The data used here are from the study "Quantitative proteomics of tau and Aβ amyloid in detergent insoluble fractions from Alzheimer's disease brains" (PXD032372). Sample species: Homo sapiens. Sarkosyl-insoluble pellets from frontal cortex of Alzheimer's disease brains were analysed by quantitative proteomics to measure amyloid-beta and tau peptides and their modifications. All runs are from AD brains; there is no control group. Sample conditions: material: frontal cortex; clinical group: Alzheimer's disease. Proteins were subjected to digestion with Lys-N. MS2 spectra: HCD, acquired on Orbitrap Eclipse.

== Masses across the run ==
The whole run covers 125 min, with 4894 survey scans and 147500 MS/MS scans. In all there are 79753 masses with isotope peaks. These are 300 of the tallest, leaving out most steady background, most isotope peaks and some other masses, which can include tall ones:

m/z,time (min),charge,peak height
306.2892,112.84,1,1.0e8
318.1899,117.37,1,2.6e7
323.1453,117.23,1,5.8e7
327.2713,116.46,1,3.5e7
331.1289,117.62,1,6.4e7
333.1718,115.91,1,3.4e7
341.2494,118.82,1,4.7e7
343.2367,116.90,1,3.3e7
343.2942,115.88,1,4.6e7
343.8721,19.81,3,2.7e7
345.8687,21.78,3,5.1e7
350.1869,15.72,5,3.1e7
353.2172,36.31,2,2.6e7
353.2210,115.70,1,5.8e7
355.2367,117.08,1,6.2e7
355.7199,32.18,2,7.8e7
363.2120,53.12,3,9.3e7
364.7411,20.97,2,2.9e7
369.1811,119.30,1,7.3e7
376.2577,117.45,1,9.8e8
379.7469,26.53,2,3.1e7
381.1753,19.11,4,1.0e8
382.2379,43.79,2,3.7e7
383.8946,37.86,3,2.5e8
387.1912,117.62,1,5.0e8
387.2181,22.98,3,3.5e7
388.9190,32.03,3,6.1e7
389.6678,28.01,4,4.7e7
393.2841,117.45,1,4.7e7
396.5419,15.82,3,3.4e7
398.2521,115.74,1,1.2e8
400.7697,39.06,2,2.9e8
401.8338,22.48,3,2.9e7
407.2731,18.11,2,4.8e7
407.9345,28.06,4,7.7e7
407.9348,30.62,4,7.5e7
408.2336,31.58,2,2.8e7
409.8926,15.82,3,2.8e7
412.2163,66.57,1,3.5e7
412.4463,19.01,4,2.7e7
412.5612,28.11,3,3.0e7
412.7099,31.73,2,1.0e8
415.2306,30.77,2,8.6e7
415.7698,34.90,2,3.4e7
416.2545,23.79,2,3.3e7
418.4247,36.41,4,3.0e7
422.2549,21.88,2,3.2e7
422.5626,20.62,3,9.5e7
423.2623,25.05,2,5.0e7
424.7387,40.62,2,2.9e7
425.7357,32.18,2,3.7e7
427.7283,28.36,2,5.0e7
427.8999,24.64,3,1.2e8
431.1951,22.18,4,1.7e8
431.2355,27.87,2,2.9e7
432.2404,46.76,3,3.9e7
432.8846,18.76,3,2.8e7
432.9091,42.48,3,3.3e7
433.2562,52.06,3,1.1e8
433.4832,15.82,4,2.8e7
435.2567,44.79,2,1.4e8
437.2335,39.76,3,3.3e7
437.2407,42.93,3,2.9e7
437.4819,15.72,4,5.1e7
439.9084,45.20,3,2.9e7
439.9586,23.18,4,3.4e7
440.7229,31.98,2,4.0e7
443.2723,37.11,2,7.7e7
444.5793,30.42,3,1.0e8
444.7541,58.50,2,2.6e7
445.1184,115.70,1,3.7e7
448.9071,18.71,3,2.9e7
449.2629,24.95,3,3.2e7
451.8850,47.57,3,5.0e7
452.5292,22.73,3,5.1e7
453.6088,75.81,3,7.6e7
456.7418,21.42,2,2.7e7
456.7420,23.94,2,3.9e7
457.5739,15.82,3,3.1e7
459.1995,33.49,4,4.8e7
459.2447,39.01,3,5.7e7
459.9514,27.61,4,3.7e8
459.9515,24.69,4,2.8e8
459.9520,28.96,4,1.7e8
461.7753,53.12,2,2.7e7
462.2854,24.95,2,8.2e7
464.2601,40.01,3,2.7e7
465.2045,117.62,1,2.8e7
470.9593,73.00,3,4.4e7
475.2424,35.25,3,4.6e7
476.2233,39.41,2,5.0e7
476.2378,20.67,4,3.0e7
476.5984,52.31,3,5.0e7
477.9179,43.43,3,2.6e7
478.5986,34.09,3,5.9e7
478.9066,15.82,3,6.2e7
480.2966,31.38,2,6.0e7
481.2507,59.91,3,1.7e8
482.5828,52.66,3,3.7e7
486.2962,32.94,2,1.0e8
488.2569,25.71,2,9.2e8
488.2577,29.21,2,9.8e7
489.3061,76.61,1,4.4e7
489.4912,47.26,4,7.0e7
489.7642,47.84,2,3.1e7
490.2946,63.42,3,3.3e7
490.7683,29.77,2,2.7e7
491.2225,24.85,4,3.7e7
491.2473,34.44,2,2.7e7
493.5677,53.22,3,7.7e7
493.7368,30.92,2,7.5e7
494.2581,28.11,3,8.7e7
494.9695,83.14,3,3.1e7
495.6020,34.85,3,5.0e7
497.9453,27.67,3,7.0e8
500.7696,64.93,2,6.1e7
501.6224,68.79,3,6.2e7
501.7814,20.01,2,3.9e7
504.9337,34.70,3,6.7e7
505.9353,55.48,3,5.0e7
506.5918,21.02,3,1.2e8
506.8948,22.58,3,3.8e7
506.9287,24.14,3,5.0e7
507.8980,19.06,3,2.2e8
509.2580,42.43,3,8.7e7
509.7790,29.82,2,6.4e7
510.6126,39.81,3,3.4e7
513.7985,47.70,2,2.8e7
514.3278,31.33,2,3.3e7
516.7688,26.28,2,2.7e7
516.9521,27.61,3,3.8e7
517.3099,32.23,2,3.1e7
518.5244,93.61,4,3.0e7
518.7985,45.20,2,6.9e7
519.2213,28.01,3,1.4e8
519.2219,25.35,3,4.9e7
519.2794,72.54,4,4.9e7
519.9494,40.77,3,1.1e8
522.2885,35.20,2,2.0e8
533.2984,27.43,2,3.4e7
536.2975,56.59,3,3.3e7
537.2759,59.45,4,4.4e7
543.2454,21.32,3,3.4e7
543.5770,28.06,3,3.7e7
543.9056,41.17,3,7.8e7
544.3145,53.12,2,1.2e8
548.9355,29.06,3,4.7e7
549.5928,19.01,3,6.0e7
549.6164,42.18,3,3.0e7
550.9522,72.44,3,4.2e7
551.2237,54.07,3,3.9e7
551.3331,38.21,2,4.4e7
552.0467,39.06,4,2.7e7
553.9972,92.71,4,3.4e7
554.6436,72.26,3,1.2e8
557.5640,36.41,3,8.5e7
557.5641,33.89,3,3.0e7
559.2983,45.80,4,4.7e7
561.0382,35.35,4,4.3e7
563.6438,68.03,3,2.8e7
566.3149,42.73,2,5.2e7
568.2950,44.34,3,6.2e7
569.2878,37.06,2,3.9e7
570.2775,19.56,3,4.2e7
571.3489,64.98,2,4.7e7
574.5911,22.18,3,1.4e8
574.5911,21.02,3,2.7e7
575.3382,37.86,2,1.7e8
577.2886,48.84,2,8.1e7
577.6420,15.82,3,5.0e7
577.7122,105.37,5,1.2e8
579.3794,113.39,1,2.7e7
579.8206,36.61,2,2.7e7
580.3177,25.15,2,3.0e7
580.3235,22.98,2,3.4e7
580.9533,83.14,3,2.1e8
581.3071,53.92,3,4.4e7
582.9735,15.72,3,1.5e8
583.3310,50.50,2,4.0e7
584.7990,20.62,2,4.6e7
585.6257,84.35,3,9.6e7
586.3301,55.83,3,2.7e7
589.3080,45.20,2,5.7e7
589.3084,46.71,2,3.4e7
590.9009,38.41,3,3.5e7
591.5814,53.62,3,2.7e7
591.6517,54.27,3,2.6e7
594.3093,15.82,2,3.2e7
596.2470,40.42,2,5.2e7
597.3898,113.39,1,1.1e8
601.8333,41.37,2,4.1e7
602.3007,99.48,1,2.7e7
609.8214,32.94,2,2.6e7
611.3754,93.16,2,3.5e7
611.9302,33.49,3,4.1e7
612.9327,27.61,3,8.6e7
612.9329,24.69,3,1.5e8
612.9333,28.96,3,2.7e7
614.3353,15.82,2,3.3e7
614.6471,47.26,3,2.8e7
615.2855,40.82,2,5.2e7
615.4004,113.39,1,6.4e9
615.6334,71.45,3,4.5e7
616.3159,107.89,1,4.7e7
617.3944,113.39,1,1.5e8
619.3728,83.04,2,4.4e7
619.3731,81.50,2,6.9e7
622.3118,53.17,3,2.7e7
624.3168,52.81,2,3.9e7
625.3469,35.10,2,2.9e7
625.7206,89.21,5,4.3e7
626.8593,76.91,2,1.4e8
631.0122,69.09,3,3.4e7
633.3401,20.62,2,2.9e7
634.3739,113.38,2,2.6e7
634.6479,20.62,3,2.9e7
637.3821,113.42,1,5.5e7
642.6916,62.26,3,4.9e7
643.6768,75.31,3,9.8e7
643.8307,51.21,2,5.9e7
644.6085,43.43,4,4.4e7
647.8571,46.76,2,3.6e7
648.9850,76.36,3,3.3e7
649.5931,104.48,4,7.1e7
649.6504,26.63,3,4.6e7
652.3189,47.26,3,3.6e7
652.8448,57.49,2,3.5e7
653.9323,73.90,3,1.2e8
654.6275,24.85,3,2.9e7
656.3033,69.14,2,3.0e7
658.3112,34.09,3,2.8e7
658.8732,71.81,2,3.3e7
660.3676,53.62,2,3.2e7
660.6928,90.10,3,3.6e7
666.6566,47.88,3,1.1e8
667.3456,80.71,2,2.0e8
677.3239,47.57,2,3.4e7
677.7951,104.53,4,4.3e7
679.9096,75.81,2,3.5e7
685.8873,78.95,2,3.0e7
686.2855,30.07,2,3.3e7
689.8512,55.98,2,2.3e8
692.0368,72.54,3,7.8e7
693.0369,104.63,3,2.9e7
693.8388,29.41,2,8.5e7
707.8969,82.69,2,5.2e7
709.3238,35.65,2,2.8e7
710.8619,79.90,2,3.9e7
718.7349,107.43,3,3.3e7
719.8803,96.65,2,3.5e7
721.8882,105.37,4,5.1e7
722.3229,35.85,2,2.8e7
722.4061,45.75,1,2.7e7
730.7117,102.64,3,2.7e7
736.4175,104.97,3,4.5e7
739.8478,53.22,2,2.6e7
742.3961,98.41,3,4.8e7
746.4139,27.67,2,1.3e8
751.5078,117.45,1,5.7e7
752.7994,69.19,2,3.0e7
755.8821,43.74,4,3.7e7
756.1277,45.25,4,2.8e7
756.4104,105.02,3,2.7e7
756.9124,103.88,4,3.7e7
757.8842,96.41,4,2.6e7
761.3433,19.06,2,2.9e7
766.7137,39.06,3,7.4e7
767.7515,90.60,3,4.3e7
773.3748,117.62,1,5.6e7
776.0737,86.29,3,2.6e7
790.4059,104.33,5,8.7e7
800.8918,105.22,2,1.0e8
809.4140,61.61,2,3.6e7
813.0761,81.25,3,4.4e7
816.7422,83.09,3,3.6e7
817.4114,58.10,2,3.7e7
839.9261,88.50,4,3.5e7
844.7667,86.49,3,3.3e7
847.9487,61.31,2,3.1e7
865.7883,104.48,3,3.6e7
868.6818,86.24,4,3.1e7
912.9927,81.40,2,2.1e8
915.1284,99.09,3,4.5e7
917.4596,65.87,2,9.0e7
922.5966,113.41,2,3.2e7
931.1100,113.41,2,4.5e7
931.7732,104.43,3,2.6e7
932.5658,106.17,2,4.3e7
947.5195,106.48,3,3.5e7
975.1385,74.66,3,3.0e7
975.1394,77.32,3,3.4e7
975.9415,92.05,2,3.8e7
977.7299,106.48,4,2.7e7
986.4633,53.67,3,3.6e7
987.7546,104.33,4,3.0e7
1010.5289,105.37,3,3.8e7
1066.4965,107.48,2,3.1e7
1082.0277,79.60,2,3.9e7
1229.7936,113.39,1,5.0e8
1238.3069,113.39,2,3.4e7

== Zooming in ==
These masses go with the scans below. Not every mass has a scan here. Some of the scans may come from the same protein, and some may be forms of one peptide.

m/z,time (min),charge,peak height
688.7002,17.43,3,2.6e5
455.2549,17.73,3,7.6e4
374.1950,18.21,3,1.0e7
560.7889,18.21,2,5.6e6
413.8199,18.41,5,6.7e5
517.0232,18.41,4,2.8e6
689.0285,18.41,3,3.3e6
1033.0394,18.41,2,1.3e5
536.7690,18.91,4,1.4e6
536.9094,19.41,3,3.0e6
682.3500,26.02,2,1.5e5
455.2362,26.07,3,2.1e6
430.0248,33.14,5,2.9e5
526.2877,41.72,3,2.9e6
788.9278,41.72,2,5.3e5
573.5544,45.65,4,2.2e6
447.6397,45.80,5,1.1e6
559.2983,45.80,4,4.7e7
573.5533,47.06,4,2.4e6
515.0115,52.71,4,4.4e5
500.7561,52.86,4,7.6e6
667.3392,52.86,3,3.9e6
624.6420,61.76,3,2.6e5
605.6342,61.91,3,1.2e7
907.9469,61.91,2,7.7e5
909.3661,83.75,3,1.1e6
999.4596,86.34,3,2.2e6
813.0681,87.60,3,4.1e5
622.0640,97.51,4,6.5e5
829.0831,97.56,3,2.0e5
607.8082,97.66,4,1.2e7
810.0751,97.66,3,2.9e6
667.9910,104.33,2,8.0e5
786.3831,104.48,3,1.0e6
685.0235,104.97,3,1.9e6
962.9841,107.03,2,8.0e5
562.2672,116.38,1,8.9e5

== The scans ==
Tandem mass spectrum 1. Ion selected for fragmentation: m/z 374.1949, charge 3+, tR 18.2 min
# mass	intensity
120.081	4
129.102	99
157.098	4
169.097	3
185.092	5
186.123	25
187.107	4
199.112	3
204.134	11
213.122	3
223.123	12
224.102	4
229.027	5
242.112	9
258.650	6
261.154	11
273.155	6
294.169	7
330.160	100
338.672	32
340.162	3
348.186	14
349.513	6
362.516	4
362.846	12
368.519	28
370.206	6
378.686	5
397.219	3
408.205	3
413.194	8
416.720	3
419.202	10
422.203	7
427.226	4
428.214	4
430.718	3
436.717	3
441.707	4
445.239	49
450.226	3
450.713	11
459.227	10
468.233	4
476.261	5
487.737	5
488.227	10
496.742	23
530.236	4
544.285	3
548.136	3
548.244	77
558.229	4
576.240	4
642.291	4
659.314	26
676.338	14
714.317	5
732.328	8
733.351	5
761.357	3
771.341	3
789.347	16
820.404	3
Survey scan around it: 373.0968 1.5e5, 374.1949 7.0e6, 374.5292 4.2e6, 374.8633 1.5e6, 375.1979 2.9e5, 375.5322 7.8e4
Assignment: KERFDPSGKG
Estimated confidence: 0.99
Identified fragments:
| m/z | ion |
|---|---|
| 204.134 | y2 |
| 261.154 | y3 |
| 348.186 | y4 |
| 445.239 | y5 |
| 223.123 | y5++ |
| 496.742 | y9++ |
| 676.338 | b5 |
| 338.672 | b5++ |
| 430.718 | b7++ |
| 459.227 | b8++ |
| 186.123 | y2-H2O |
| 187.107 | y2-NH3 |
| 427.226 | y5-H2O |
| 428.214 | y5-NH3 |
| 487.737 | y9-H2O++ |
| 488.227 | y9-NH3++ |
| 397.219 | b3-NH3 |
| 199.112 | b3-NH3++ |
| 544.285 | b4-NH3 |
| 659.314 | b5-NH3 |
| 330.160 | b5-NH3++ |
| 378.686 | b6-NH3++ |
| 422.203 | b7-NH3++ |
| 450.713 | b8-NH3++ |
| 368.519 | prec-NH3+++ |
| 157.098 | internal PS-CO |
| 185.092 | internal PS |
| 224.102 | internal PSG-H2O |
| 242.112 | internal PSG |
| 273.155 | internal SGK |
| 370.206 | internal PSGK |
| 419.202 | internal RFD |
| 548.244 | internal ERFD |
| 120.081 | imm(F) |

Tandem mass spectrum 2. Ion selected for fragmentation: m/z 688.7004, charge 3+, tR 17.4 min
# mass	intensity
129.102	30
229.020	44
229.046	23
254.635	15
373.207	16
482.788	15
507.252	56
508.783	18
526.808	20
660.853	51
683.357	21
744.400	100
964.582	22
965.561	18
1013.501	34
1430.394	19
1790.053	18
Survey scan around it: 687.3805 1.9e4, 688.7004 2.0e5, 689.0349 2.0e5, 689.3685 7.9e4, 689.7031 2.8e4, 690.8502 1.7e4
Assignment: KAANRTPPKSPGDPSKDRAA
Estimated confidence: 0.60
Alternative assignments: something unlisted [0.40]
Identified fragments:
| m/z | ion |
|---|---|
| 744.400 | y7 |
| 1013.501 | y10 |
| 507.252 | y10++ |
| 482.788 | b9++ |
| 660.853 | b13++ |

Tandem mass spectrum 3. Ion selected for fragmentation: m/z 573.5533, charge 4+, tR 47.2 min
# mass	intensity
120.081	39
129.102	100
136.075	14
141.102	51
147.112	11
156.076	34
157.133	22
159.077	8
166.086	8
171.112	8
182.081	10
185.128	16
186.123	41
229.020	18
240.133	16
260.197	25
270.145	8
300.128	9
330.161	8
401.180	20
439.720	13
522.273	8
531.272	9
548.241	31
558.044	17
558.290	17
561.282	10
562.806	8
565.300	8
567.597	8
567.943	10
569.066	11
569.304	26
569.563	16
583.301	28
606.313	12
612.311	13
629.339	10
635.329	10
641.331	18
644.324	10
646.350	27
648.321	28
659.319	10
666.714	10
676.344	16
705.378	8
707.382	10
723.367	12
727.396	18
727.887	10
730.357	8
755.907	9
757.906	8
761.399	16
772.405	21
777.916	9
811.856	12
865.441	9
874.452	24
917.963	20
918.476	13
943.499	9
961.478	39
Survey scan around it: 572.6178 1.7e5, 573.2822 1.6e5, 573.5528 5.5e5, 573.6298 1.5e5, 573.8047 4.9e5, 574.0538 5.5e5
Assignment: K[+57.0215]AISSPTVSRLTDTTKFTGSH
Estimated confidence: 0.50
Alternative assignments: [+57.0215]-KAISSPTVSRLTDTTKFTGSH [0.30]; something unlisted [0.20]
Identified fragments for the leading candidate:
| m/z | ion |
|---|---|
| 156.076 | y1 |
| 300.128 | y3 |
| 401.180 | y4 |
| 548.241 | y5 |
| 676.344 | y6 |
| 439.720 | y8++ |
| 874.452 | y16++ |
| 583.301 | y16+++ |
| 917.963 | y17++ |
| 612.311 | y17+++ |
| 961.478 | y18++ |
| 641.331 | y18+++ |
| 707.382 | b13++ |
| 757.906 | b14++ |
| 659.319 | y6-NH3 |
| 330.161 | y6-NH3++ |
| 865.441 | y16-H2O++ |
| 240.133 | b2-NH3 |
| 120.081 | b2-H2O++ |
| 569.304 | prec-NH3++++ |

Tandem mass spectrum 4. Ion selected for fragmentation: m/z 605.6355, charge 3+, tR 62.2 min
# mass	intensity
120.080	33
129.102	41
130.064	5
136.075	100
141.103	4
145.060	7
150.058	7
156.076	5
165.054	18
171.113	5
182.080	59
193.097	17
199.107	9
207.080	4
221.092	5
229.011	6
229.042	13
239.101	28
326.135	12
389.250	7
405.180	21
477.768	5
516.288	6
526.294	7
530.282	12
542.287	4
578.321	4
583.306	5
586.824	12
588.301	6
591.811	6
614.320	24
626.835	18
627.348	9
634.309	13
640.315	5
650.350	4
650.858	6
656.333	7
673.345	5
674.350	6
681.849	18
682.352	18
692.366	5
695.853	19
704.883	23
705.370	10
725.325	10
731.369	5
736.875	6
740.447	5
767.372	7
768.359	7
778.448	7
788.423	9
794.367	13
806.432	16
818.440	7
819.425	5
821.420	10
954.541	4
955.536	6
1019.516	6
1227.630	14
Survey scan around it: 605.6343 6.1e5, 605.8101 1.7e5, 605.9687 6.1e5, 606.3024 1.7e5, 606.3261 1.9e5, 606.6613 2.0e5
Assignment: KAGRVDLVDESGYVSGY
Estimated confidence: 0.99
Identified fragments:
| m/z | ion |
|---|---|
| 182.080 | y1 |
| 239.101 | y2 |
| 326.135 | y3 |
| 627.348 | b6 |
| 740.447 | b7 |
| 954.541 | b9 |
| 477.768 | b9++ |
| 542.287 | b10++ |
| 1227.630 | b12 |
| 614.320 | b12++ |
| 695.853 | b13++ |
| 221.092 | y2-H2O |
| 120.080 | b3-H2O++ |
| 736.875 | b14-NH3++ |
| 145.060 | internal SG |
| 136.075 | imm(Y) |

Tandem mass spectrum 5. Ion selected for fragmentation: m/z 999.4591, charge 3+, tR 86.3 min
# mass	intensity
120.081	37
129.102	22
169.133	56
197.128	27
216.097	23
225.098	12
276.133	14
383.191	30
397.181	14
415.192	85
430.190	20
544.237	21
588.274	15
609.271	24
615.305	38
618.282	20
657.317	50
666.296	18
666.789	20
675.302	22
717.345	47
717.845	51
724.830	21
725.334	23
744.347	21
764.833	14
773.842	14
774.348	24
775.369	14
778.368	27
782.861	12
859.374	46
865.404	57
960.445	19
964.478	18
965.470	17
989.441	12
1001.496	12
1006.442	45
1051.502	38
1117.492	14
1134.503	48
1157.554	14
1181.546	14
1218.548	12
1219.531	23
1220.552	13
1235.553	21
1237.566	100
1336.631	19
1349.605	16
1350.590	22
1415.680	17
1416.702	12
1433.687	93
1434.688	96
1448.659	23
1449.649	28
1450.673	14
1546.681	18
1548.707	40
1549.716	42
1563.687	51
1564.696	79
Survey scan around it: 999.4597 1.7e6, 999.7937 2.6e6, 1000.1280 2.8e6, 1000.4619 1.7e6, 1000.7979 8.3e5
Assignment: KGRLDMDEM[+15.9949]ELVDLGDGRDKDC[+57.0215]NLSV
Estimated confidence: 0.40
Alternative assignments: KGRLDM[+15.9949]DEMELVDLGDGRDKDC[+57.0215]NLSV [0.20]; something unlisted [0.40]
Identified fragments for the leading candidate:
| m/z | ion |
|---|---|
| 1448.659 | y13 |
| 724.830 | y13++ |
| 1563.687 | y14 |
| 1433.687 | b12 |
| 717.345 | b12++ |
| 1548.707 | b13 |
| 1546.681 | y14-NH3 |
| 773.842 | y14-NH3++ |
| 1415.680 | b12-H2O |
| 717.845 | b12++ iso1 |
| 725.334 | y13++ iso1 |
| 774.348 | y14-NH3++ iso1 |
| 1434.688 | b12 iso1 |
| 1549.716 | b13 iso1 |
| 1564.696 | y14 iso1 |

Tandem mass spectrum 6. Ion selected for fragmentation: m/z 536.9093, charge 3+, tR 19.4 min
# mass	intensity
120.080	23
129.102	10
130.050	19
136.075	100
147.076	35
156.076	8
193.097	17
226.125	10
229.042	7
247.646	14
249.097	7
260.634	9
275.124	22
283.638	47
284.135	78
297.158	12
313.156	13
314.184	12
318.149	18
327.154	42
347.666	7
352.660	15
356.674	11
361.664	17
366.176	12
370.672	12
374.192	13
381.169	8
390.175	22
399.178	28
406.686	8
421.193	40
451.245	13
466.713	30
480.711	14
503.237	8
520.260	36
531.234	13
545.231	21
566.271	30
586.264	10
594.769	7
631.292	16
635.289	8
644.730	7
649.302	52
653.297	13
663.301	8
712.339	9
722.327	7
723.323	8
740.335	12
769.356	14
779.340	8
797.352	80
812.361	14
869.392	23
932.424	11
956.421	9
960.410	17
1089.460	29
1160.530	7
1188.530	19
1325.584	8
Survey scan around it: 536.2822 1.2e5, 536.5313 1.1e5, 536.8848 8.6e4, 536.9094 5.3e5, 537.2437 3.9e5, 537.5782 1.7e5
Assignment: no confident match

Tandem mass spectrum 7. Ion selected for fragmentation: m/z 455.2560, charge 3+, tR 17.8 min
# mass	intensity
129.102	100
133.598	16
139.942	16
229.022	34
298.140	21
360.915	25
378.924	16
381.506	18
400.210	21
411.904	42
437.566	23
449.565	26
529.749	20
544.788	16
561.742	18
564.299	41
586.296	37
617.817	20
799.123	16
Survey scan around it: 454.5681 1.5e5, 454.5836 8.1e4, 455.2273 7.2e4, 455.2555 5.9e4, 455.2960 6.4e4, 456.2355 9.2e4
Assignment: no reliable match

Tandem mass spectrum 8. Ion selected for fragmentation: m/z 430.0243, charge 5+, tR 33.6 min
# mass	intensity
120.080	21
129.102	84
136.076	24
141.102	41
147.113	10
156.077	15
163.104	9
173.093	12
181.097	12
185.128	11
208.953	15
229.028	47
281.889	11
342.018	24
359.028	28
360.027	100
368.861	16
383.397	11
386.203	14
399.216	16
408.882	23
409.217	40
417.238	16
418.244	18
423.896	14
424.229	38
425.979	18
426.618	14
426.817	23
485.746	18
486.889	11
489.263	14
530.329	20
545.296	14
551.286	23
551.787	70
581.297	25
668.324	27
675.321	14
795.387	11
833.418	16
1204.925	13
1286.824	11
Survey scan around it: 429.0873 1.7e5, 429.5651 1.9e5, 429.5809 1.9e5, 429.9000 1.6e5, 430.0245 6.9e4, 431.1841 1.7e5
Assignment: unassigned

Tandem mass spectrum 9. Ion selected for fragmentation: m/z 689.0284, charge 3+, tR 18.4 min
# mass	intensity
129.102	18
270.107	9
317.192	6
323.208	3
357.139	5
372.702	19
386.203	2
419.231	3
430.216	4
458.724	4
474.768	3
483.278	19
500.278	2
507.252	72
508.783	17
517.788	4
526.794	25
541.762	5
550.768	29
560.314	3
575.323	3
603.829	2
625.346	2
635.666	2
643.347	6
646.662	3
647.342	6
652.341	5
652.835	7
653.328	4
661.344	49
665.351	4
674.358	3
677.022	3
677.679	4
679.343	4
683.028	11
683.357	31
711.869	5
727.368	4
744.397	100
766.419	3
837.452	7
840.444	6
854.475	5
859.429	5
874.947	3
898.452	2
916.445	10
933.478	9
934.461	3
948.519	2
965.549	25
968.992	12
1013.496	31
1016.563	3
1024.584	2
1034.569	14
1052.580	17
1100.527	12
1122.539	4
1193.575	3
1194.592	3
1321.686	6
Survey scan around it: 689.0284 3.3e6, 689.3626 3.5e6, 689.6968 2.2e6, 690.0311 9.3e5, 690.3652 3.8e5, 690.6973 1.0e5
Assignment: KAAN[+0.9840]RTPPKSPGDPSKDRAA
Estimated confidence: 0.98
Identified fragments:
| m/z | ion |
|---|---|
| 317.192 | y3 |
| 560.314 | y5 |
| 647.342 | y6 |
| 744.397 | y7 |
| 372.702 | y7++ |
| 859.429 | y8 |
| 430.216 | y8++ |
| 916.445 | y9 |
| 458.724 | y9++ |
| 1013.496 | y10 |
| 507.252 | y10++ |
| 1100.527 | y11 |
| 550.768 | y11++ |
| 711.869 | y14++ |
| 840.444 | y16++ |
| 933.478 | y18++ |
| 968.992 | y19++ |
| 386.203 | b4 |
| 643.347 | b6 |
| 837.452 | b8 |
| 419.231 | b8++ |
| 965.549 | b9 |
| 483.278 | b9++ |
| 1052.580 | b10 |
| 526.794 | b10++ |
| 575.323 | b11++ |
| 603.829 | b12++ |
| 1321.686 | b13 |
| 661.344 | b13++ |
| 874.947 | b17++ |
| 727.368 | y7-NH3 |
| 541.762 | y11-H2O++ |
| 948.519 | b9-NH3 |
| 474.768 | b9-NH3++ |
| 1034.569 | b10-H2O |
| 517.788 | b10-H2O++ |
| 652.341 | b13-H2O++ |
| 652.835 | b13-NH3++ |
| 1024.584 | a10 |
| 683.028 | prec-H2O+++ |
| 683.357 | prec-NH3+++ |
| 270.107 | internal PGD |
| 323.208 | internal PPK |
| 357.139 | internal SPGD |

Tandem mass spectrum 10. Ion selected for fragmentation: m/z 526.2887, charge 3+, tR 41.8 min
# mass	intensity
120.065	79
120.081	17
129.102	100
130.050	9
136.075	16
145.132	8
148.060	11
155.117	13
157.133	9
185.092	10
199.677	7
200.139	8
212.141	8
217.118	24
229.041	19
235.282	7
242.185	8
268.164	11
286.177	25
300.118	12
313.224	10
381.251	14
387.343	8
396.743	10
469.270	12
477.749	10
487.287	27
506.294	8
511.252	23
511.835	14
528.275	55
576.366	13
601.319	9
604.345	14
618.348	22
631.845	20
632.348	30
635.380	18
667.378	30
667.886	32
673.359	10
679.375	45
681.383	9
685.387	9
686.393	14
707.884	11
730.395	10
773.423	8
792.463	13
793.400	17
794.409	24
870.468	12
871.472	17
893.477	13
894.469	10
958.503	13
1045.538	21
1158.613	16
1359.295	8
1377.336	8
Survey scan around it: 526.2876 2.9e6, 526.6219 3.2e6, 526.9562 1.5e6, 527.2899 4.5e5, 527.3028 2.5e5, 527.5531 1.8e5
Assignment: KAISSPTVSRLTDTT
Estimated confidence: 0.99
Identified fragments:
| m/z | ion |
|---|---|
| 120.065 | y1 |
| 793.400 | y7 |
| 200.139 | b2 |
| 313.224 | b3 |
| 487.287 | b5 |
| 685.387 | b7 |
| 469.270 | b5-H2O |
| 667.378 | b7-H2O |

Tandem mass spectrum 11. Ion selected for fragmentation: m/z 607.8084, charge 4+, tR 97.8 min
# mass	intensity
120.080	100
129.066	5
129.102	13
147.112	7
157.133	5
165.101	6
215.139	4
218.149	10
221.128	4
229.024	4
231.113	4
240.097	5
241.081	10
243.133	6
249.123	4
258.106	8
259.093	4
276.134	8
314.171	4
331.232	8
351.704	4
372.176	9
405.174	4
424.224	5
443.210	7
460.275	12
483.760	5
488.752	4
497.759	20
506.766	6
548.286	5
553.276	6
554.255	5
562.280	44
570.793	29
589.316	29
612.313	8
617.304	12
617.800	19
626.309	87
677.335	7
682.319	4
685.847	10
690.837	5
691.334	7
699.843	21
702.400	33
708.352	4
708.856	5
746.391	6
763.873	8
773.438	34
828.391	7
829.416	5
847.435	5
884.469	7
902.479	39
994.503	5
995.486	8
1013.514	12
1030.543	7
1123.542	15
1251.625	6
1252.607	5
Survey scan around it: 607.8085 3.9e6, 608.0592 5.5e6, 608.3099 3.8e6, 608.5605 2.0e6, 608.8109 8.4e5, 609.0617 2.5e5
Assignment: KSC[+57.0215]RTITFEQFQEALEELAK
Estimated confidence: 0.99
Identified fragments:
| m/z | ion |
|---|---|
| 147.112 | y1 |
| 218.149 | y2 |
| 331.232 | y3 |
| 460.275 | y4 |
| 589.316 | y5 |
| 702.400 | y6 |
| 351.704 | y6++ |
| 773.438 | y7 |
| 902.479 | y8 |
| 1030.543 | y9 |
| 746.391 | b6 |
| 847.435 | b7 |
| 424.224 | b7++ |
| 994.503 | b8 |
| 497.759 | b8++ |
| 1123.542 | b9 |
| 562.280 | b9++ |
| 626.309 | b10++ |
| 699.843 | b11++ |
| 763.873 | b12++ |
| 828.391 | b13++ |
| 129.102 | y1-H2O |
| 884.469 | y8-H2O |
| 1013.514 | y9-NH3 |
| 506.766 | y9-H2O++ |
| 708.856 | y12-H2O++ |
| 488.752 | b8-H2O++ |
| 553.276 | b9-H2O++ |
| 617.304 | b10-H2O++ |
| 617.800 | b10-NH3++ |
| 690.837 | b11-H2O++ |
| 691.334 | b11-NH3++ |
| 215.139 | internal TI |
| 221.128 | internal TF-CO |
| 231.113 | internal TF-H2O |
| 240.097 | internal EQ-H2O |
| 241.081 | internal EE-H2O |
| 243.133 | internal LE |
| 249.123 | internal TF |
| 258.106 | internal EQ |
| 259.093 | internal EE |
| 276.134 | internal QF |
| 314.171 | internal EAL |
| 372.176 | internal LEE |
| 405.174 | internal FEQ |
| 443.210 | internal EALE |
| 120.080 | imm(F) |

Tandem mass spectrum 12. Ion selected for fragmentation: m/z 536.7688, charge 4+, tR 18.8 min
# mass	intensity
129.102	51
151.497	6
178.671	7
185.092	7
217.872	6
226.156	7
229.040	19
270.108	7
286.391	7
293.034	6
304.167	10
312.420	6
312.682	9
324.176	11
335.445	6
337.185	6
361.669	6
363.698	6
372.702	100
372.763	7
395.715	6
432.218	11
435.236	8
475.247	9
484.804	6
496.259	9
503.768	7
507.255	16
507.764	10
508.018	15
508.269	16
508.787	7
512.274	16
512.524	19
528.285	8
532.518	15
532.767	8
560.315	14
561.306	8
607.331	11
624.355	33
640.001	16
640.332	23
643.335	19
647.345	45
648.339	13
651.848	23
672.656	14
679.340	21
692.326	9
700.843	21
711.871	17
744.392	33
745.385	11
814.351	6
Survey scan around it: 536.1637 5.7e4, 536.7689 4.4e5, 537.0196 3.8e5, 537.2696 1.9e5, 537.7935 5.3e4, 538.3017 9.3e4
Against scan 9, the neutral mass is about 78.98 Da heavier. The peaks in common include that scan's y5, y6, y7, y7++, y10++ and y14++. Moved by the same mass, divided by the ion's charge: scan 9's b12++ to 643.335, b13++ to 700.843.
Assignment: KAANRT[+79.9663]PPKSPGDPSKDRAA
Estimated confidence: 0.80
Alternative assignments: something unlisted [0.20]
Identified fragments:
| m/z | ion |
|---|---|
| 432.218 | y4 |
| 560.315 | y5 |
| 647.345 | y6 |
| 324.176 | y6++ |
| 744.392 | y7 |
| 372.702 | y7++ |
| 507.255 | y10++ |
| 711.871 | y14++ |
| 672.656 | y19+++ |
| 361.669 | b6++ |
| 643.335 | b12++ |
| 700.843 | b13++ |
| 363.698 | y7-H2O++ |
| 624.355 | b6-H3PO4 |
| 312.682 | b6-H3PO4++ |
| 651.848 | b13-H3PO4++ |
| 692.326 | b13-NH3++ |
| 512.274 | prec-H3PO4++++ |
| 532.518 | prec-NH3++++ |
| 185.092 | internal SP |
| 226.156 | internal PK |
| 270.108 | internal PGD |
| 512.524 | prec-H3PO4++++ iso1 |
| 532.767 | prec-NH3++++ iso1 |

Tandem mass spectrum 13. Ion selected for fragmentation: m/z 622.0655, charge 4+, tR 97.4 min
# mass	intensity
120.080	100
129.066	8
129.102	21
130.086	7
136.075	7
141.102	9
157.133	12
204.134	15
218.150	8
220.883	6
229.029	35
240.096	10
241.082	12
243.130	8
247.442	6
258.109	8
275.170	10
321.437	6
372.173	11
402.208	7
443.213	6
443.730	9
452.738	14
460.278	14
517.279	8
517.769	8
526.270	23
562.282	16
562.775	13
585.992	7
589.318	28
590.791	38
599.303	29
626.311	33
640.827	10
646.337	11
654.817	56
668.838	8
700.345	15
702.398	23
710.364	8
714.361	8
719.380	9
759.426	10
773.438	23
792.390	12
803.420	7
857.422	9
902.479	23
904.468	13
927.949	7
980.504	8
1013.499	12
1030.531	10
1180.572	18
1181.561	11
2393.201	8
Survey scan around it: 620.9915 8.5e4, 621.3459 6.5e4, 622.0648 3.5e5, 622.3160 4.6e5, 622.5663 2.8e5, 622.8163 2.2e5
Relative to scan 11, the neutral mass is about 57.03 Da heavier. The peaks in common include scan 11's y2, y4, y5, y6, y7, y8 and y9. Moved by the same mass, divided by the ion's charge: that scan's b6 to 803.420 (b7 here), b7 to 904.468 (b8 here), b7++ to 452.738 (b8++ here), b8++ to 526.270 (b9++ here), b9 to 1180.572 (b10 here).
Assignment: GKSC[+57.0215]RTITFEQFQEALEELAK
Estimated confidence: 0.90
Identified fragments:
| m/z | ion |
|---|---|
| 218.150 | y2 |
| 460.278 | y4 |
| 589.318 | y5 |
| 702.398 | y6 |
| 773.438 | y7 |
| 902.479 | y8 |
| 1030.531 | y9 |
| 803.420 | b7 |
| 402.208 | b7++ |
| 904.468 | b8 |
| 452.738 | b8++ |
| 526.270 | b9++ |
| 1180.572 | b10 |
| 590.791 | b10++ |
| 654.817 | b11++ |
| 792.390 | b13++ |
| 1013.499 | b17++ |
| 129.102 | y1-H2O |
| 130.086 | y1-NH3 |
| 443.730 | b8-H2O++ |
| 240.096 | internal EQ-H2O |
| 258.109 | internal EQ |
| 372.173 | internal LEE |
| 443.213 | internal EALE |
| 120.080 | imm(F) |

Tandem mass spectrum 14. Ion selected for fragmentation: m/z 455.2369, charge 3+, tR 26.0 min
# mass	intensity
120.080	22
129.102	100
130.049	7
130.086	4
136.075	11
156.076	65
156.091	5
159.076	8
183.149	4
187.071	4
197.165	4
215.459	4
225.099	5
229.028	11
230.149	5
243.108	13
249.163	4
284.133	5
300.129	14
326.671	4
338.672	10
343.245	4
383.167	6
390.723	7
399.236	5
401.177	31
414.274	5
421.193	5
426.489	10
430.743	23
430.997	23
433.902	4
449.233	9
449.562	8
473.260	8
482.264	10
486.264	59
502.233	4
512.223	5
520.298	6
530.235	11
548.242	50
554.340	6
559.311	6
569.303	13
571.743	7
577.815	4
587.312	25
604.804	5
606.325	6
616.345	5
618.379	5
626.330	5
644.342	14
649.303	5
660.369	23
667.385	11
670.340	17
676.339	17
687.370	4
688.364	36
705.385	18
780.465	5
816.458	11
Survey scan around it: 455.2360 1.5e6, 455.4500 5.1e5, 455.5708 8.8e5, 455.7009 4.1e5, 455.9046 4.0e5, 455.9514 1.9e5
Assignment: RLTDTTKFTGSH
Estimated confidence: 0.99
Identified fragments:
| m/z | ion |
|---|---|
| 156.076 | y1 |
| 243.108 | y2 |
| 300.129 | y3 |
| 401.177 | y4 |
| 548.242 | y5 |
| 676.339 | y6 |
| 338.672 | y6++ |
| 486.264 | b4 |
| 587.312 | b5 |
| 688.364 | b6 |
| 816.458 | b7 |
| 482.264 | b8++ |
| 225.099 | y2-H2O |
| 383.167 | y4-H2O |
| 530.235 | y5-H2O |
| 569.303 | b5-H2O |
| 473.260 | b8-H2O++ |
| 343.245 | a3 |
| 660.369 | a6 |
| 449.233 | prec-H2O+++ |
| 449.562 | prec-NH3+++ |
| 159.076 | internal TG |
| 230.149 | internal TK |
| 120.080 | imm(F) |

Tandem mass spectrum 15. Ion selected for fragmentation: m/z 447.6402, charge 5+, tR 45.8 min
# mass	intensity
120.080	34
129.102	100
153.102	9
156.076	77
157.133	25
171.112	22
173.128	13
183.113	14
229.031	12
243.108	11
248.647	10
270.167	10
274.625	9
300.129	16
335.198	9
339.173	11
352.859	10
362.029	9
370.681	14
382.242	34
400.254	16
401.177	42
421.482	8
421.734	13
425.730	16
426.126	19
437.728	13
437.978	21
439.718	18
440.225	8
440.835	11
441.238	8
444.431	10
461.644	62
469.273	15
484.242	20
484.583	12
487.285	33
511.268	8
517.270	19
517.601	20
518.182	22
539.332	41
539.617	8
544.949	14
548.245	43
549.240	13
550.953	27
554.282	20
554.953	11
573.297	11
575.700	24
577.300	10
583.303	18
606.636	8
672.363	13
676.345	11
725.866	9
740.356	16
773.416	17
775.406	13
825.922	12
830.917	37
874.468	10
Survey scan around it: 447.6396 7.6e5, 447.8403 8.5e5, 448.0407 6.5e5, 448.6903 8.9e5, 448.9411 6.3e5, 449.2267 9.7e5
Compared with scan 14, this peptide measures about 870.48 Da heavier. Shared peaks include that scan's y1, y2, y3, y4, y5 and y6.
Assignment: KAISSPTVSRLTDTTKFTGSH
Estimated confidence: 0.99
Identified fragments:
| m/z | ion |
|---|---|
| 156.076 | y1 |
| 243.108 | y2 |
| 300.129 | y3 |
| 401.177 | y4 |
| 548.245 | y5 |
| 274.625 | y5++ |
| 676.345 | y6 |
| 439.718 | y8++ |
| 725.866 | y13++ |
| 484.242 | y13+++ |
| 775.406 | y14++ |
| 517.270 | y14+++ |
| 825.922 | y15++ |
| 550.953 | y15+++ |
| 583.303 | y16+++ |
| 400.254 | b4 |
| 487.285 | b5 |
| 183.113 | b2-NH3 |
| 382.242 | b4-H2O |
| 469.273 | b5-H2O |
| 120.080 | imm(F) |
| 517.601 | y14+++ iso1 |

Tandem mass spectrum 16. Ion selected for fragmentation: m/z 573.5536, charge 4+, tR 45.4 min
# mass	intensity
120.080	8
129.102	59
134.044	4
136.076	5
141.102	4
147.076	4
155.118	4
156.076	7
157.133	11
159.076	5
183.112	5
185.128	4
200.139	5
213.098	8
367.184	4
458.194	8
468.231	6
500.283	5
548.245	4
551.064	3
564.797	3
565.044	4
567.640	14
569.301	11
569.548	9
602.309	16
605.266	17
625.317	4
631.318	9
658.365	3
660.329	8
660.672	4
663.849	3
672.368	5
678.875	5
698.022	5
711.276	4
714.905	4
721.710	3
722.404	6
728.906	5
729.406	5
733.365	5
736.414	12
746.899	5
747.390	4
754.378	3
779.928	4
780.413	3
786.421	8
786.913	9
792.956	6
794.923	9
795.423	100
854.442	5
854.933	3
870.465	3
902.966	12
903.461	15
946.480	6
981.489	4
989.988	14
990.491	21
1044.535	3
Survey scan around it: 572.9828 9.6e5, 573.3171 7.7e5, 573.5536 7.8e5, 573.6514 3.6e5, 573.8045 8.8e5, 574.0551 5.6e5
Against scan 15, this peptide measures about 57.02 Da heavier. Shifted by that mass, divided by the ion's charge: that scan's y1 to 213.098, y4 to 458.194, y5 to 605.266, y6 to 733.365, y8++ to 468.231.
Assignment: KAISSPTVSRLTDTTKFTGSH[+57.0215]
Estimated confidence: 0.70
Alternative assignments: something unlisted [0.30]
Identified fragments:
| m/z | ion |
|---|---|
| 213.098 | y1 |
| 458.194 | y4 |
| 605.266 | y5 |
| 733.365 | y6 |
| 367.184 | y6++ |
| 468.231 | y8++ |
| 754.378 | y13++ |
| 854.442 | y15++ |
| 902.966 | y16++ |
| 602.309 | y16+++ |
| 946.480 | y17++ |
| 631.318 | y17+++ |
| 989.988 | y18++ |
| 660.329 | y18+++ |
| 698.022 | y19+++ |
| 721.710 | y20+++ |
| 200.139 | b2 |
| 678.875 | b13++ |
| 729.406 | b14++ |
| 779.928 | b15++ |
| 794.923 | y14-H2O++ |
| 981.489 | y18-NH3++ |
| 183.112 | b2-NH3 |
| 569.301 | prec-NH3++++ |
| 120.080 | imm(F) |
| 569.548 | prec-NH3++++ iso1 |
| 903.461 | y16++ iso1 |
| 990.491 | y18++ iso1 |

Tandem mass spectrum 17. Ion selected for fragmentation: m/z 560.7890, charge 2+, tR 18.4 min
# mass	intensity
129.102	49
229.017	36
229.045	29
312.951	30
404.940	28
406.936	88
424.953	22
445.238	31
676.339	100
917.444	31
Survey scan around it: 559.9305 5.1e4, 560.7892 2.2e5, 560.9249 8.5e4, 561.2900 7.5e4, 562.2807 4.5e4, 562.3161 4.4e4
Assignment: KERFDPSGKG
Estimated confidence: 0.60
Alternative assignments: something unlisted [0.40]
Identified fragments:
| m/z | ion |
|---|---|
| 445.238 | y5 |
| 676.339 | b5 |
| 917.444 | b8 |

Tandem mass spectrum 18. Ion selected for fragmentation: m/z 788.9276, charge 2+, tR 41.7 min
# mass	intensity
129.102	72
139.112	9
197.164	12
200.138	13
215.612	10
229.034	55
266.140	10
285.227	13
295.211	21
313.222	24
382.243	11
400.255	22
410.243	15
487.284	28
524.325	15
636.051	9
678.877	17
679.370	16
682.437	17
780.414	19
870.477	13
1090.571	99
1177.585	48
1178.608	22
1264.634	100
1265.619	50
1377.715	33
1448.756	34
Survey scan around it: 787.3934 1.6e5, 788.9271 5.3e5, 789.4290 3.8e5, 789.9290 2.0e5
The same neutral mass as scan 10, at another charge and at about the same time. Recurring here: scan 10's b2, b3 and b5.
Assignment: KAISSPTVSRLTDTT
Estimated confidence: 0.90
Identified fragments:
| m/z | ion |
|---|---|
| 1090.571 | y10 |
| 1264.634 | y12 |
| 1377.715 | y13 |
| 1448.756 | y14 |
| 200.138 | b2 |
| 313.222 | b3 |
| 400.255 | b4 |
| 487.284 | b5 |
| 678.877 | b13++ |
| 295.211 | b3-H2O |
| 382.243 | b4-H2O |
| 285.227 | a3 |
| 780.414 | prec-NH3++ |

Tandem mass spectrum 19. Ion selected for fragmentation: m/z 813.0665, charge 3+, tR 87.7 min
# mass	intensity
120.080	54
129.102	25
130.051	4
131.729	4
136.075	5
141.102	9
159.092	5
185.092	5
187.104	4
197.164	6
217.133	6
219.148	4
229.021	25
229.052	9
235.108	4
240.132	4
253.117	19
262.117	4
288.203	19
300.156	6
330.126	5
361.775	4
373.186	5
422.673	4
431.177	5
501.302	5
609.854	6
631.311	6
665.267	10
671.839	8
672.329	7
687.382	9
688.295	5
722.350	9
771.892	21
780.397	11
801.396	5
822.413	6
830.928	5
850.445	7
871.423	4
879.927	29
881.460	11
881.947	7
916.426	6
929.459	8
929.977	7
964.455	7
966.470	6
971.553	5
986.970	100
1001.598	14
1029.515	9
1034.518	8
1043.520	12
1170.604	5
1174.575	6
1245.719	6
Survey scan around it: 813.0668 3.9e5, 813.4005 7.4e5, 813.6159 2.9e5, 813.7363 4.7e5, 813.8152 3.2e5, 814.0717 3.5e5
Assignment: KD[+57.0215]C[+57.0215]QVIDGRNVTVTDVDIVFS
Estimated confidence: 0.55
Alternative assignments: something unlisted [0.45]
Identified fragments:
| m/z | ion |
|---|---|
| 253.117 | y2 |
| 688.295 | b5 |
| 801.396 | b6 |
| 916.426 | b7 |
| 671.839 | b11++ |
| 722.350 | b12++ |
| 771.892 | b13++ |
| 822.413 | b14++ |
| 879.927 | b15++ |
| 929.459 | b16++ |
| 986.970 | b17++ |
| 1043.520 | b18++ |
| 235.108 | y2-H2O |
| 871.423 | b15-NH3++ |
| 1034.518 | b18-H2O++ |
| 431.177 | internal TDVD |
| 120.080 | imm(F) |

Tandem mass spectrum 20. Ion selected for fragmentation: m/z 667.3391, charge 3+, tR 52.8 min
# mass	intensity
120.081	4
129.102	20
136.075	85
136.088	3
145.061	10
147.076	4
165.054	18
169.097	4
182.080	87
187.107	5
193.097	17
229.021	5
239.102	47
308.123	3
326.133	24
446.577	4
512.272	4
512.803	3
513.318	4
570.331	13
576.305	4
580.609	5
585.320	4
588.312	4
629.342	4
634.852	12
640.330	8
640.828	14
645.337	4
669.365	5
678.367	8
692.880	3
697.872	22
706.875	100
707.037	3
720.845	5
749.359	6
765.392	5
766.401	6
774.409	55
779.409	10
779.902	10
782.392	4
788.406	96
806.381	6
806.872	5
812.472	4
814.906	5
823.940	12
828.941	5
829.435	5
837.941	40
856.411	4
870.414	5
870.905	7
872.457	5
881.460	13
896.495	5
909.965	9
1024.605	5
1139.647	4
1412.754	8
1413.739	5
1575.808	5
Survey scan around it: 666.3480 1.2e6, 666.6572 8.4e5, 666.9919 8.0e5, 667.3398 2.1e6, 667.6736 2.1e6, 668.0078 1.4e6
Against scan 4, the neutral mass is about 185.11 Da heavier. Shared peaks include that scan's y1, y2 and y3. Shifted by that mass, divided by the ion's charge: that scan's b6 to 812.472 (b8 here), b9 to 1139.647 (b11 here), b9++ to 570.331 (b11++ here), b10++ to 634.852 (b12++ here), b12 to 1412.754 (b14 here).
Assignment: KGKAGRVDLVDESGYVSGY
Estimated confidence: 0.99
Identified fragments:
| m/z | ion |
|---|---|
| 182.080 | y1 |
| 239.102 | y2 |
| 326.133 | y3 |
| 812.472 | b8 |
| 1139.647 | b11 |
| 570.331 | b11++ |
| 634.852 | b12++ |
| 678.367 | b13++ |
| 1412.754 | b14 |
| 706.875 | b14++ |
| 1575.808 | b15 |
| 788.406 | b15++ |
| 837.941 | b16++ |
| 881.460 | b17++ |
| 909.965 | b18++ |
| 308.123 | y3-H2O |
| 169.097 | b2-NH3 |
| 669.365 | b13-H2O++ |
| 697.872 | b14-H2O++ |
| 779.409 | b15-H2O++ |
| 779.902 | b15-NH3++ |
| 828.941 | b16-H2O++ |
| 829.435 | b16-NH3++ |
| 872.457 | b17-H2O++ |
| 145.061 | internal SG |
| 187.107 | internal VS |
| 136.075 | imm(Y) |

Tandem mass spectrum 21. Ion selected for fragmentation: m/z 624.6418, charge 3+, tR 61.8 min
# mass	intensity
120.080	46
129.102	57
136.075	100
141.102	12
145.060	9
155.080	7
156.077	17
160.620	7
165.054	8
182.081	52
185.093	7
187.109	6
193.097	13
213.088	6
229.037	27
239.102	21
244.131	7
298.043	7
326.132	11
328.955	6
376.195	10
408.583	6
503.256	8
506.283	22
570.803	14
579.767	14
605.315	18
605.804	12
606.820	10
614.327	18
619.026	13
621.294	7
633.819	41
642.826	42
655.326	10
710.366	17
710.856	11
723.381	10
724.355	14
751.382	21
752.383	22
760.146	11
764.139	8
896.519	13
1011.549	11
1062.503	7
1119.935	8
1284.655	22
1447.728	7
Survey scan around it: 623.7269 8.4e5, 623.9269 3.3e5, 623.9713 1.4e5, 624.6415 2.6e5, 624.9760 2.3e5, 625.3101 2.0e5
Assignment: KAGRVD[+57.0215]LVDESGYVSGY
Estimated confidence: 0.35
Alternative assignments: GKAGRVDLVDESGYVSGY [0.25]; something unlisted [0.40]
Identified fragments for the leading candidate:
| m/z | ion |
|---|---|
| 182.081 | y1 |
| 239.102 | y2 |
| 326.132 | y3 |
| 896.519 | b8 |
| 1011.549 | b9 |
| 506.283 | b9++ |
| 570.803 | b10++ |
| 614.327 | b11++ |
| 1284.655 | b12 |
| 642.826 | b12++ |
| 1447.728 | b13 |
| 724.355 | b13++ |
| 120.080 | b3-H2O++ |
| 605.315 | b11-H2O++ |
| 605.804 | b11-NH3++ |
| 633.819 | b12-H2O++ |
| 145.060 | internal SG |
| 187.109 | internal VS |
| 244.131 | internal VSG |
| 136.075 | imm(Y) |

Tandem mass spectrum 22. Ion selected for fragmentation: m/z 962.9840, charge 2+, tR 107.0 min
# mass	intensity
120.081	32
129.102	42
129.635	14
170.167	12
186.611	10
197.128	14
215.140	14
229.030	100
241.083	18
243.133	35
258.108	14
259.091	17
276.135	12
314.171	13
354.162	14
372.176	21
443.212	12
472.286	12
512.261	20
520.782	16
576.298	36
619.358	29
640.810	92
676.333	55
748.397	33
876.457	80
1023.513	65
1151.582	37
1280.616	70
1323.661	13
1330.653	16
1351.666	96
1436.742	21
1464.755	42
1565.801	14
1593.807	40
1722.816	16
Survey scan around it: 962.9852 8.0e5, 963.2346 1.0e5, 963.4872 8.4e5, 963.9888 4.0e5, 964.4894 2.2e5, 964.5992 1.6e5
Assignment: RTITFEQFQEALEELA
Estimated confidence: 0.99
Identified fragments:
| m/z | ion |
|---|---|
| 472.286 | b4 |
| 619.358 | b5 |
| 748.397 | b6 |
| 876.457 | b7 |
| 1023.513 | b8 |
| 512.261 | b8++ |
| 1151.582 | b9 |
| 576.298 | b9++ |
| 1280.616 | b10 |
| 640.810 | b10++ |
| 1351.666 | b11 |
| 676.333 | b11++ |
| 1464.755 | b12 |
| 1593.807 | b13 |
| 1722.816 | b14 |
| 314.171 | y3-H2O |
| 443.212 | y4-H2O |
| 1323.661 | a11 |
| 1436.742 | a12 |
| 1565.801 | a13 |
| 197.128 | internal TI-H2O |
| 215.140 | internal TI |
| 241.083 | internal EE-H2O |
| 243.133 | internal LE |
| 258.108 | internal EQ |
| 259.091 | internal EE |
| 276.135 | internal QF |
| 372.176 | internal LEE |
| 120.081 | imm(F) |

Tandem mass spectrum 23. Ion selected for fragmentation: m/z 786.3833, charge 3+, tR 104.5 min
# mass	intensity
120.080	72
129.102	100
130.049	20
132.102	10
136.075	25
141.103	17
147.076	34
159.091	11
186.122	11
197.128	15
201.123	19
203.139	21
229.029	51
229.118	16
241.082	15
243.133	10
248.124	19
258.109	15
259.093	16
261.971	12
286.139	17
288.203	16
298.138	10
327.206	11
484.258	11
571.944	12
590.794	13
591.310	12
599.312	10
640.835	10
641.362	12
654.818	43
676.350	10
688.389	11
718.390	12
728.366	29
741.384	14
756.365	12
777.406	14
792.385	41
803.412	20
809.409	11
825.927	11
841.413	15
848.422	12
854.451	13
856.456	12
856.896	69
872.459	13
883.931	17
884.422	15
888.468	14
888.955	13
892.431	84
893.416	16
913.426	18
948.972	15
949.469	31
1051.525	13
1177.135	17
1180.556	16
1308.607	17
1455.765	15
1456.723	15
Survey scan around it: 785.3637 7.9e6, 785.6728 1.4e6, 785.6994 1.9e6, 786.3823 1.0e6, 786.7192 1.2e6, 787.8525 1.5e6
Compared with scan 13, the neutral mass is about 128.10 Da lighter. Shared peaks include scan 13's b7, b10, b10++, b11++ and b13++.
Assignment: GKSC[+57.0215]RTITFEQFQEALEELA
Estimated confidence: 0.85
Alternative assignments: something unlisted [0.15]
Identified fragments:
| m/z | ion |
|---|---|
| 203.139 | y2 |
| 186.122 | b2 |
| 803.412 | b7 |
| 1051.525 | b9 |
| 1180.556 | b10 |
| 590.794 | b10++ |
| 654.818 | b11++ |
| 728.366 | b12++ |
| 792.385 | b13++ |
| 856.896 | b14++ |
| 892.431 | b15++ |
| 948.972 | b16++ |
| 756.365 | y7-H2O |
| 884.422 | y8-H2O |
| 286.139 | b5-H2O++ |
| 120.080 | imm(F) |
| 949.469 | b16++ iso1 |

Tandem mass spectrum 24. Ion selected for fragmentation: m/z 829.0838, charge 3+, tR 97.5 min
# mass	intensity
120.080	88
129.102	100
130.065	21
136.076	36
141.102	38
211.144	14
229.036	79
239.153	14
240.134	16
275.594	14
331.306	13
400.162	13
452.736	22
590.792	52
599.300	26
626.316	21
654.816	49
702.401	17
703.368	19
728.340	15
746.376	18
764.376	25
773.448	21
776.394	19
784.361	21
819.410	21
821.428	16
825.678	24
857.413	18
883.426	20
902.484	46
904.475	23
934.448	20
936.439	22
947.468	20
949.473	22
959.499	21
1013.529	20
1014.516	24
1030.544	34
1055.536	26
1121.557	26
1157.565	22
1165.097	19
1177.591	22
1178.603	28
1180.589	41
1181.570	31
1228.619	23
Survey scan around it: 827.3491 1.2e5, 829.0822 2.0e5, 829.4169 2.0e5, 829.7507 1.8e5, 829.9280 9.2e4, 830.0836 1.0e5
Assignment: [+57.0215]-KSC[+57.0215]RTITFEQFQEALEELAK
Estimated confidence: 0.25
Alternative assignments: something unlisted [0.75]
Identified fragments:
| m/z | ion |
|---|---|
| 702.401 | y6 |
| 773.448 | y7 |
| 902.484 | y8 |
| 1030.544 | y9 |
| 1177.591 | y10 |
| 904.475 | b7 |
| 452.736 | b7++ |
| 1180.589 | b9 |
| 590.792 | b9++ |
| 654.816 | b10++ |
| 129.102 | y1-H2O |
| 1013.529 | y9-NH3 |
| 883.426 | b14-H2O++ |
| 120.080 | imm(F) |
| 1178.603 | y10 iso1 |

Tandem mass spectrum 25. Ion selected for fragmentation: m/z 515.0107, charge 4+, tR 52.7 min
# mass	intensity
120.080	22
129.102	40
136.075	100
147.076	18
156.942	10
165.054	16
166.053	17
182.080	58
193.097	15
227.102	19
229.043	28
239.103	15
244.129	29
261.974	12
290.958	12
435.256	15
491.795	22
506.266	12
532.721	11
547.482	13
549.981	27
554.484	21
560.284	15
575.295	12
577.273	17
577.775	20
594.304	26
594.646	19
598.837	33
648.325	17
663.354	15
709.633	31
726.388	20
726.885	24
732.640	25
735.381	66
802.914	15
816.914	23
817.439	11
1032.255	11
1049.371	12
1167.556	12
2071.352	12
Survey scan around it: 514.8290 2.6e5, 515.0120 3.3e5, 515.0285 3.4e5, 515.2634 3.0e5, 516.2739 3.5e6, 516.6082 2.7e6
Assignment: KGKAGRVD[+57.0215]LVDESGYVSGY
Estimated confidence: 0.10
Alternative assignments: KGK[+57.0215]AGRVDLVDESGYVSGY [0.10]; GKGKAGRVDLVDESGYVSGY [0.10]; something unlisted [0.70]
Identified fragments for the leading candidate:
| m/z | ion |
|---|---|
| 182.080 | y1 |
| 239.103 | y2 |
| 435.256 | b8++ |
| 491.795 | b9++ |
| 598.837 | b11++ |
| 663.354 | b12++ |
| 735.381 | b14++ |
| 816.914 | b15++ |
| 726.388 | b14-H2O++ |
| 726.885 | b14-NH3++ |
| 244.129 | internal VSG |
| 136.075 | imm(Y) |

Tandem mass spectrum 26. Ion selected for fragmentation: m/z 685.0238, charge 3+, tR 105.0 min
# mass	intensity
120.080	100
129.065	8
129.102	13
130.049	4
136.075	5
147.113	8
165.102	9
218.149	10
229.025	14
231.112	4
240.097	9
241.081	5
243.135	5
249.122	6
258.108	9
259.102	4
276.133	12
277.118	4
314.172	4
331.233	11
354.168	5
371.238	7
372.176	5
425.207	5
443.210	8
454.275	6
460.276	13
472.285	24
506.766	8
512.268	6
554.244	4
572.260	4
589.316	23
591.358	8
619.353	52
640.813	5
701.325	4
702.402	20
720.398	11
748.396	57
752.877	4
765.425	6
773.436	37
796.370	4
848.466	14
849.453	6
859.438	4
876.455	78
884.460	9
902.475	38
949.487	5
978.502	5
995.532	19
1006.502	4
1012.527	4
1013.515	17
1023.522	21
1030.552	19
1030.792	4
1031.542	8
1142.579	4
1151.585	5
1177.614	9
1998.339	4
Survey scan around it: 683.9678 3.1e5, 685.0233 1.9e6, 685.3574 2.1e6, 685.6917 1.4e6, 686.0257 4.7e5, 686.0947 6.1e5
Against scan 22, this peptide measures about 128.10 Da heavier. The peaks in common include that scan's b4, b5, b6, b7, b8, b8++, b9 and b10++.
Assignment: RTITFEQFQEALEELAK
Estimated confidence: 0.99
Identified fragments:
| m/z | ion |
|---|---|
| 147.113 | y1 |
| 218.149 | y2 |
| 331.233 | y3 |
| 460.276 | y4 |
| 589.316 | y5 |
| 702.402 | y6 |
| 773.436 | y7 |
| 902.475 | y8 |
| 1030.552 | y9 |
| 1177.614 | y10 |
| 371.238 | b3 |
| 472.285 | b4 |
| 619.353 | b5 |
| 748.396 | b6 |
| 876.455 | b7 |
| 1023.522 | b8 |
| 512.268 | b8++ |
| 1151.585 | b9 |
| 640.813 | b10++ |
| 129.102 | y1-H2O |
| 884.460 | y8-H2O |
| 1012.527 | y9-H2O |
| 1013.515 | y9-NH3 |
| 506.766 | y9-H2O++ |
| 454.275 | b4-H2O |
| 859.438 | b7-NH3 |
| 1006.502 | b8-NH3 |
| 591.358 | a5 |
| 720.398 | a6 |
| 995.532 | a8 |
| 231.112 | internal TF-H2O |
| 240.097 | internal EQ-H2O |
| 243.135 | internal LE |
| 249.122 | internal TF |
| 258.108 | internal EQ |
| 276.133 | internal QF |
| 277.118 | internal FE |
| 314.172 | internal EAL |
| 372.176 | internal LEE |
| 443.210 | internal EALE |
| 120.080 | imm(F) |

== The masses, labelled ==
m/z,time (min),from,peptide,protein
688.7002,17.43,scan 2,KAANRTPPKSPGDPSKDRAA (uncertain),"TPPP, if the peptide is right"
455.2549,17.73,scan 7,no label,-
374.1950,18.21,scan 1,KERFDPSGKG,TPPP
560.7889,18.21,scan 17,KERFDPSGKG (uncertain),"TPPP, if the peptide is right"
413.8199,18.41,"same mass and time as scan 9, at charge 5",KAAN[+0.9840]RTPPKSPGDPSKDRAA,TPPP
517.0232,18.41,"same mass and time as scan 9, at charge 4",KAAN[+0.9840]RTPPKSPGDPSKDRAA,TPPP
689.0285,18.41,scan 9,KAAN[+0.9840]RTPPKSPGDPSKDRAA,TPPP
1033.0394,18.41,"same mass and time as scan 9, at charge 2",KAAN[+0.9840]RTPPKSPGDPSKDRAA,TPPP
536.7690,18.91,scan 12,KAANRT[+79.9663]PPKSPGDPSKDRAA (uncertain),"TPPP, if the peptide is right"
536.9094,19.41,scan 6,no label,-
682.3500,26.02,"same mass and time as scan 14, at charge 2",RLTDTTKFTGSH,TPPP
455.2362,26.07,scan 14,RLTDTTKFTGSH,TPPP
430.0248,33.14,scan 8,no label,-
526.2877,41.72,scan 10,KAISSPTVSRLTDTT,TPPP
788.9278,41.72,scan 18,KAISSPTVSRLTDTT,TPPP
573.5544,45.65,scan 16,KAISSPTVSRLTDTTKFTGSH[+57.0215] (uncertain),"TPPP, if the peptide is right"
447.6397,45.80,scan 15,KAISSPTVSRLTDTTKFTGSH,TPPP
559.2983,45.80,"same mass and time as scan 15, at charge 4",KAISSPTVSRLTDTTKFTGSH,TPPP
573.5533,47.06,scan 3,K[+57.0215]AISSPTVSRLTDTTKFTGSH (uncertain),"TPPP, if the peptide is right"
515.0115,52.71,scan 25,KGKAGRVD[+57.0215]LVDESGYVSGY (only a guess),"TPPP, if the peptide is right"
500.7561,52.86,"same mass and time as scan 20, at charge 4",KGKAGRVDLVDESGYVSGY,TPPP
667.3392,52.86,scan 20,KGKAGRVDLVDESGYVSGY,TPPP
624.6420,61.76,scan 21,KAGRVD[+57.0215]LVDESGYVSGY (only a guess),"TPPP, if the peptide is right"
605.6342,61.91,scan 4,KAGRVDLVDESGYVSGY,TPPP
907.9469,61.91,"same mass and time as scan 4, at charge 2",KAGRVDLVDESGYVSGY,TPPP
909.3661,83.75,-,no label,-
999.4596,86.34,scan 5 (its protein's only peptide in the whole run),KGRLDMDEM[+15.9949]ELVDLGDGRDKDC[+57.0215]NLSV (only a guess),"SPATA13, if the peptide is right (rests on one peptide)"
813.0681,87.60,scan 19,KD[+57.0215]C[+57.0215]QVIDGRNVTVTDVDIVFS (uncertain),"TPPP, if the peptide is right"
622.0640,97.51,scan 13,GKSC[+57.0215]RTITFEQFQEALEELAK,-
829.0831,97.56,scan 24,[+57.0215]-KSC[+57.0215]RTITFEQFQEALEELAK (only a guess),"TPPP, if the peptide is right"
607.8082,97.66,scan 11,KSC[+57.0215]RTITFEQFQEALEELAK,TPPP
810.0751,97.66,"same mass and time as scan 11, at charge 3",KSC[+57.0215]RTITFEQFQEALEELAK,TPPP
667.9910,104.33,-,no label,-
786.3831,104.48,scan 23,GKSC[+57.0215]RTITFEQFQEALEELA,-
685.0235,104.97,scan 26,RTITFEQFQEALEELAK,TPPP
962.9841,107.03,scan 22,RTITFEQFQEALEELA,TPPP
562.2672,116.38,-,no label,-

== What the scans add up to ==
- Scans 1, 4, 9, 10, 11, 14, 15, 18, 20, 22 and 26: 10 peptides of Tubulin polymerization-promoting protein (TPPP, O94811). These scans cover residues 9-28, 106-125 and 156-205 of its 219 residues. Scans 2, 3, 12, 16, 17, 19, 21, 24 and 25 may belong here too.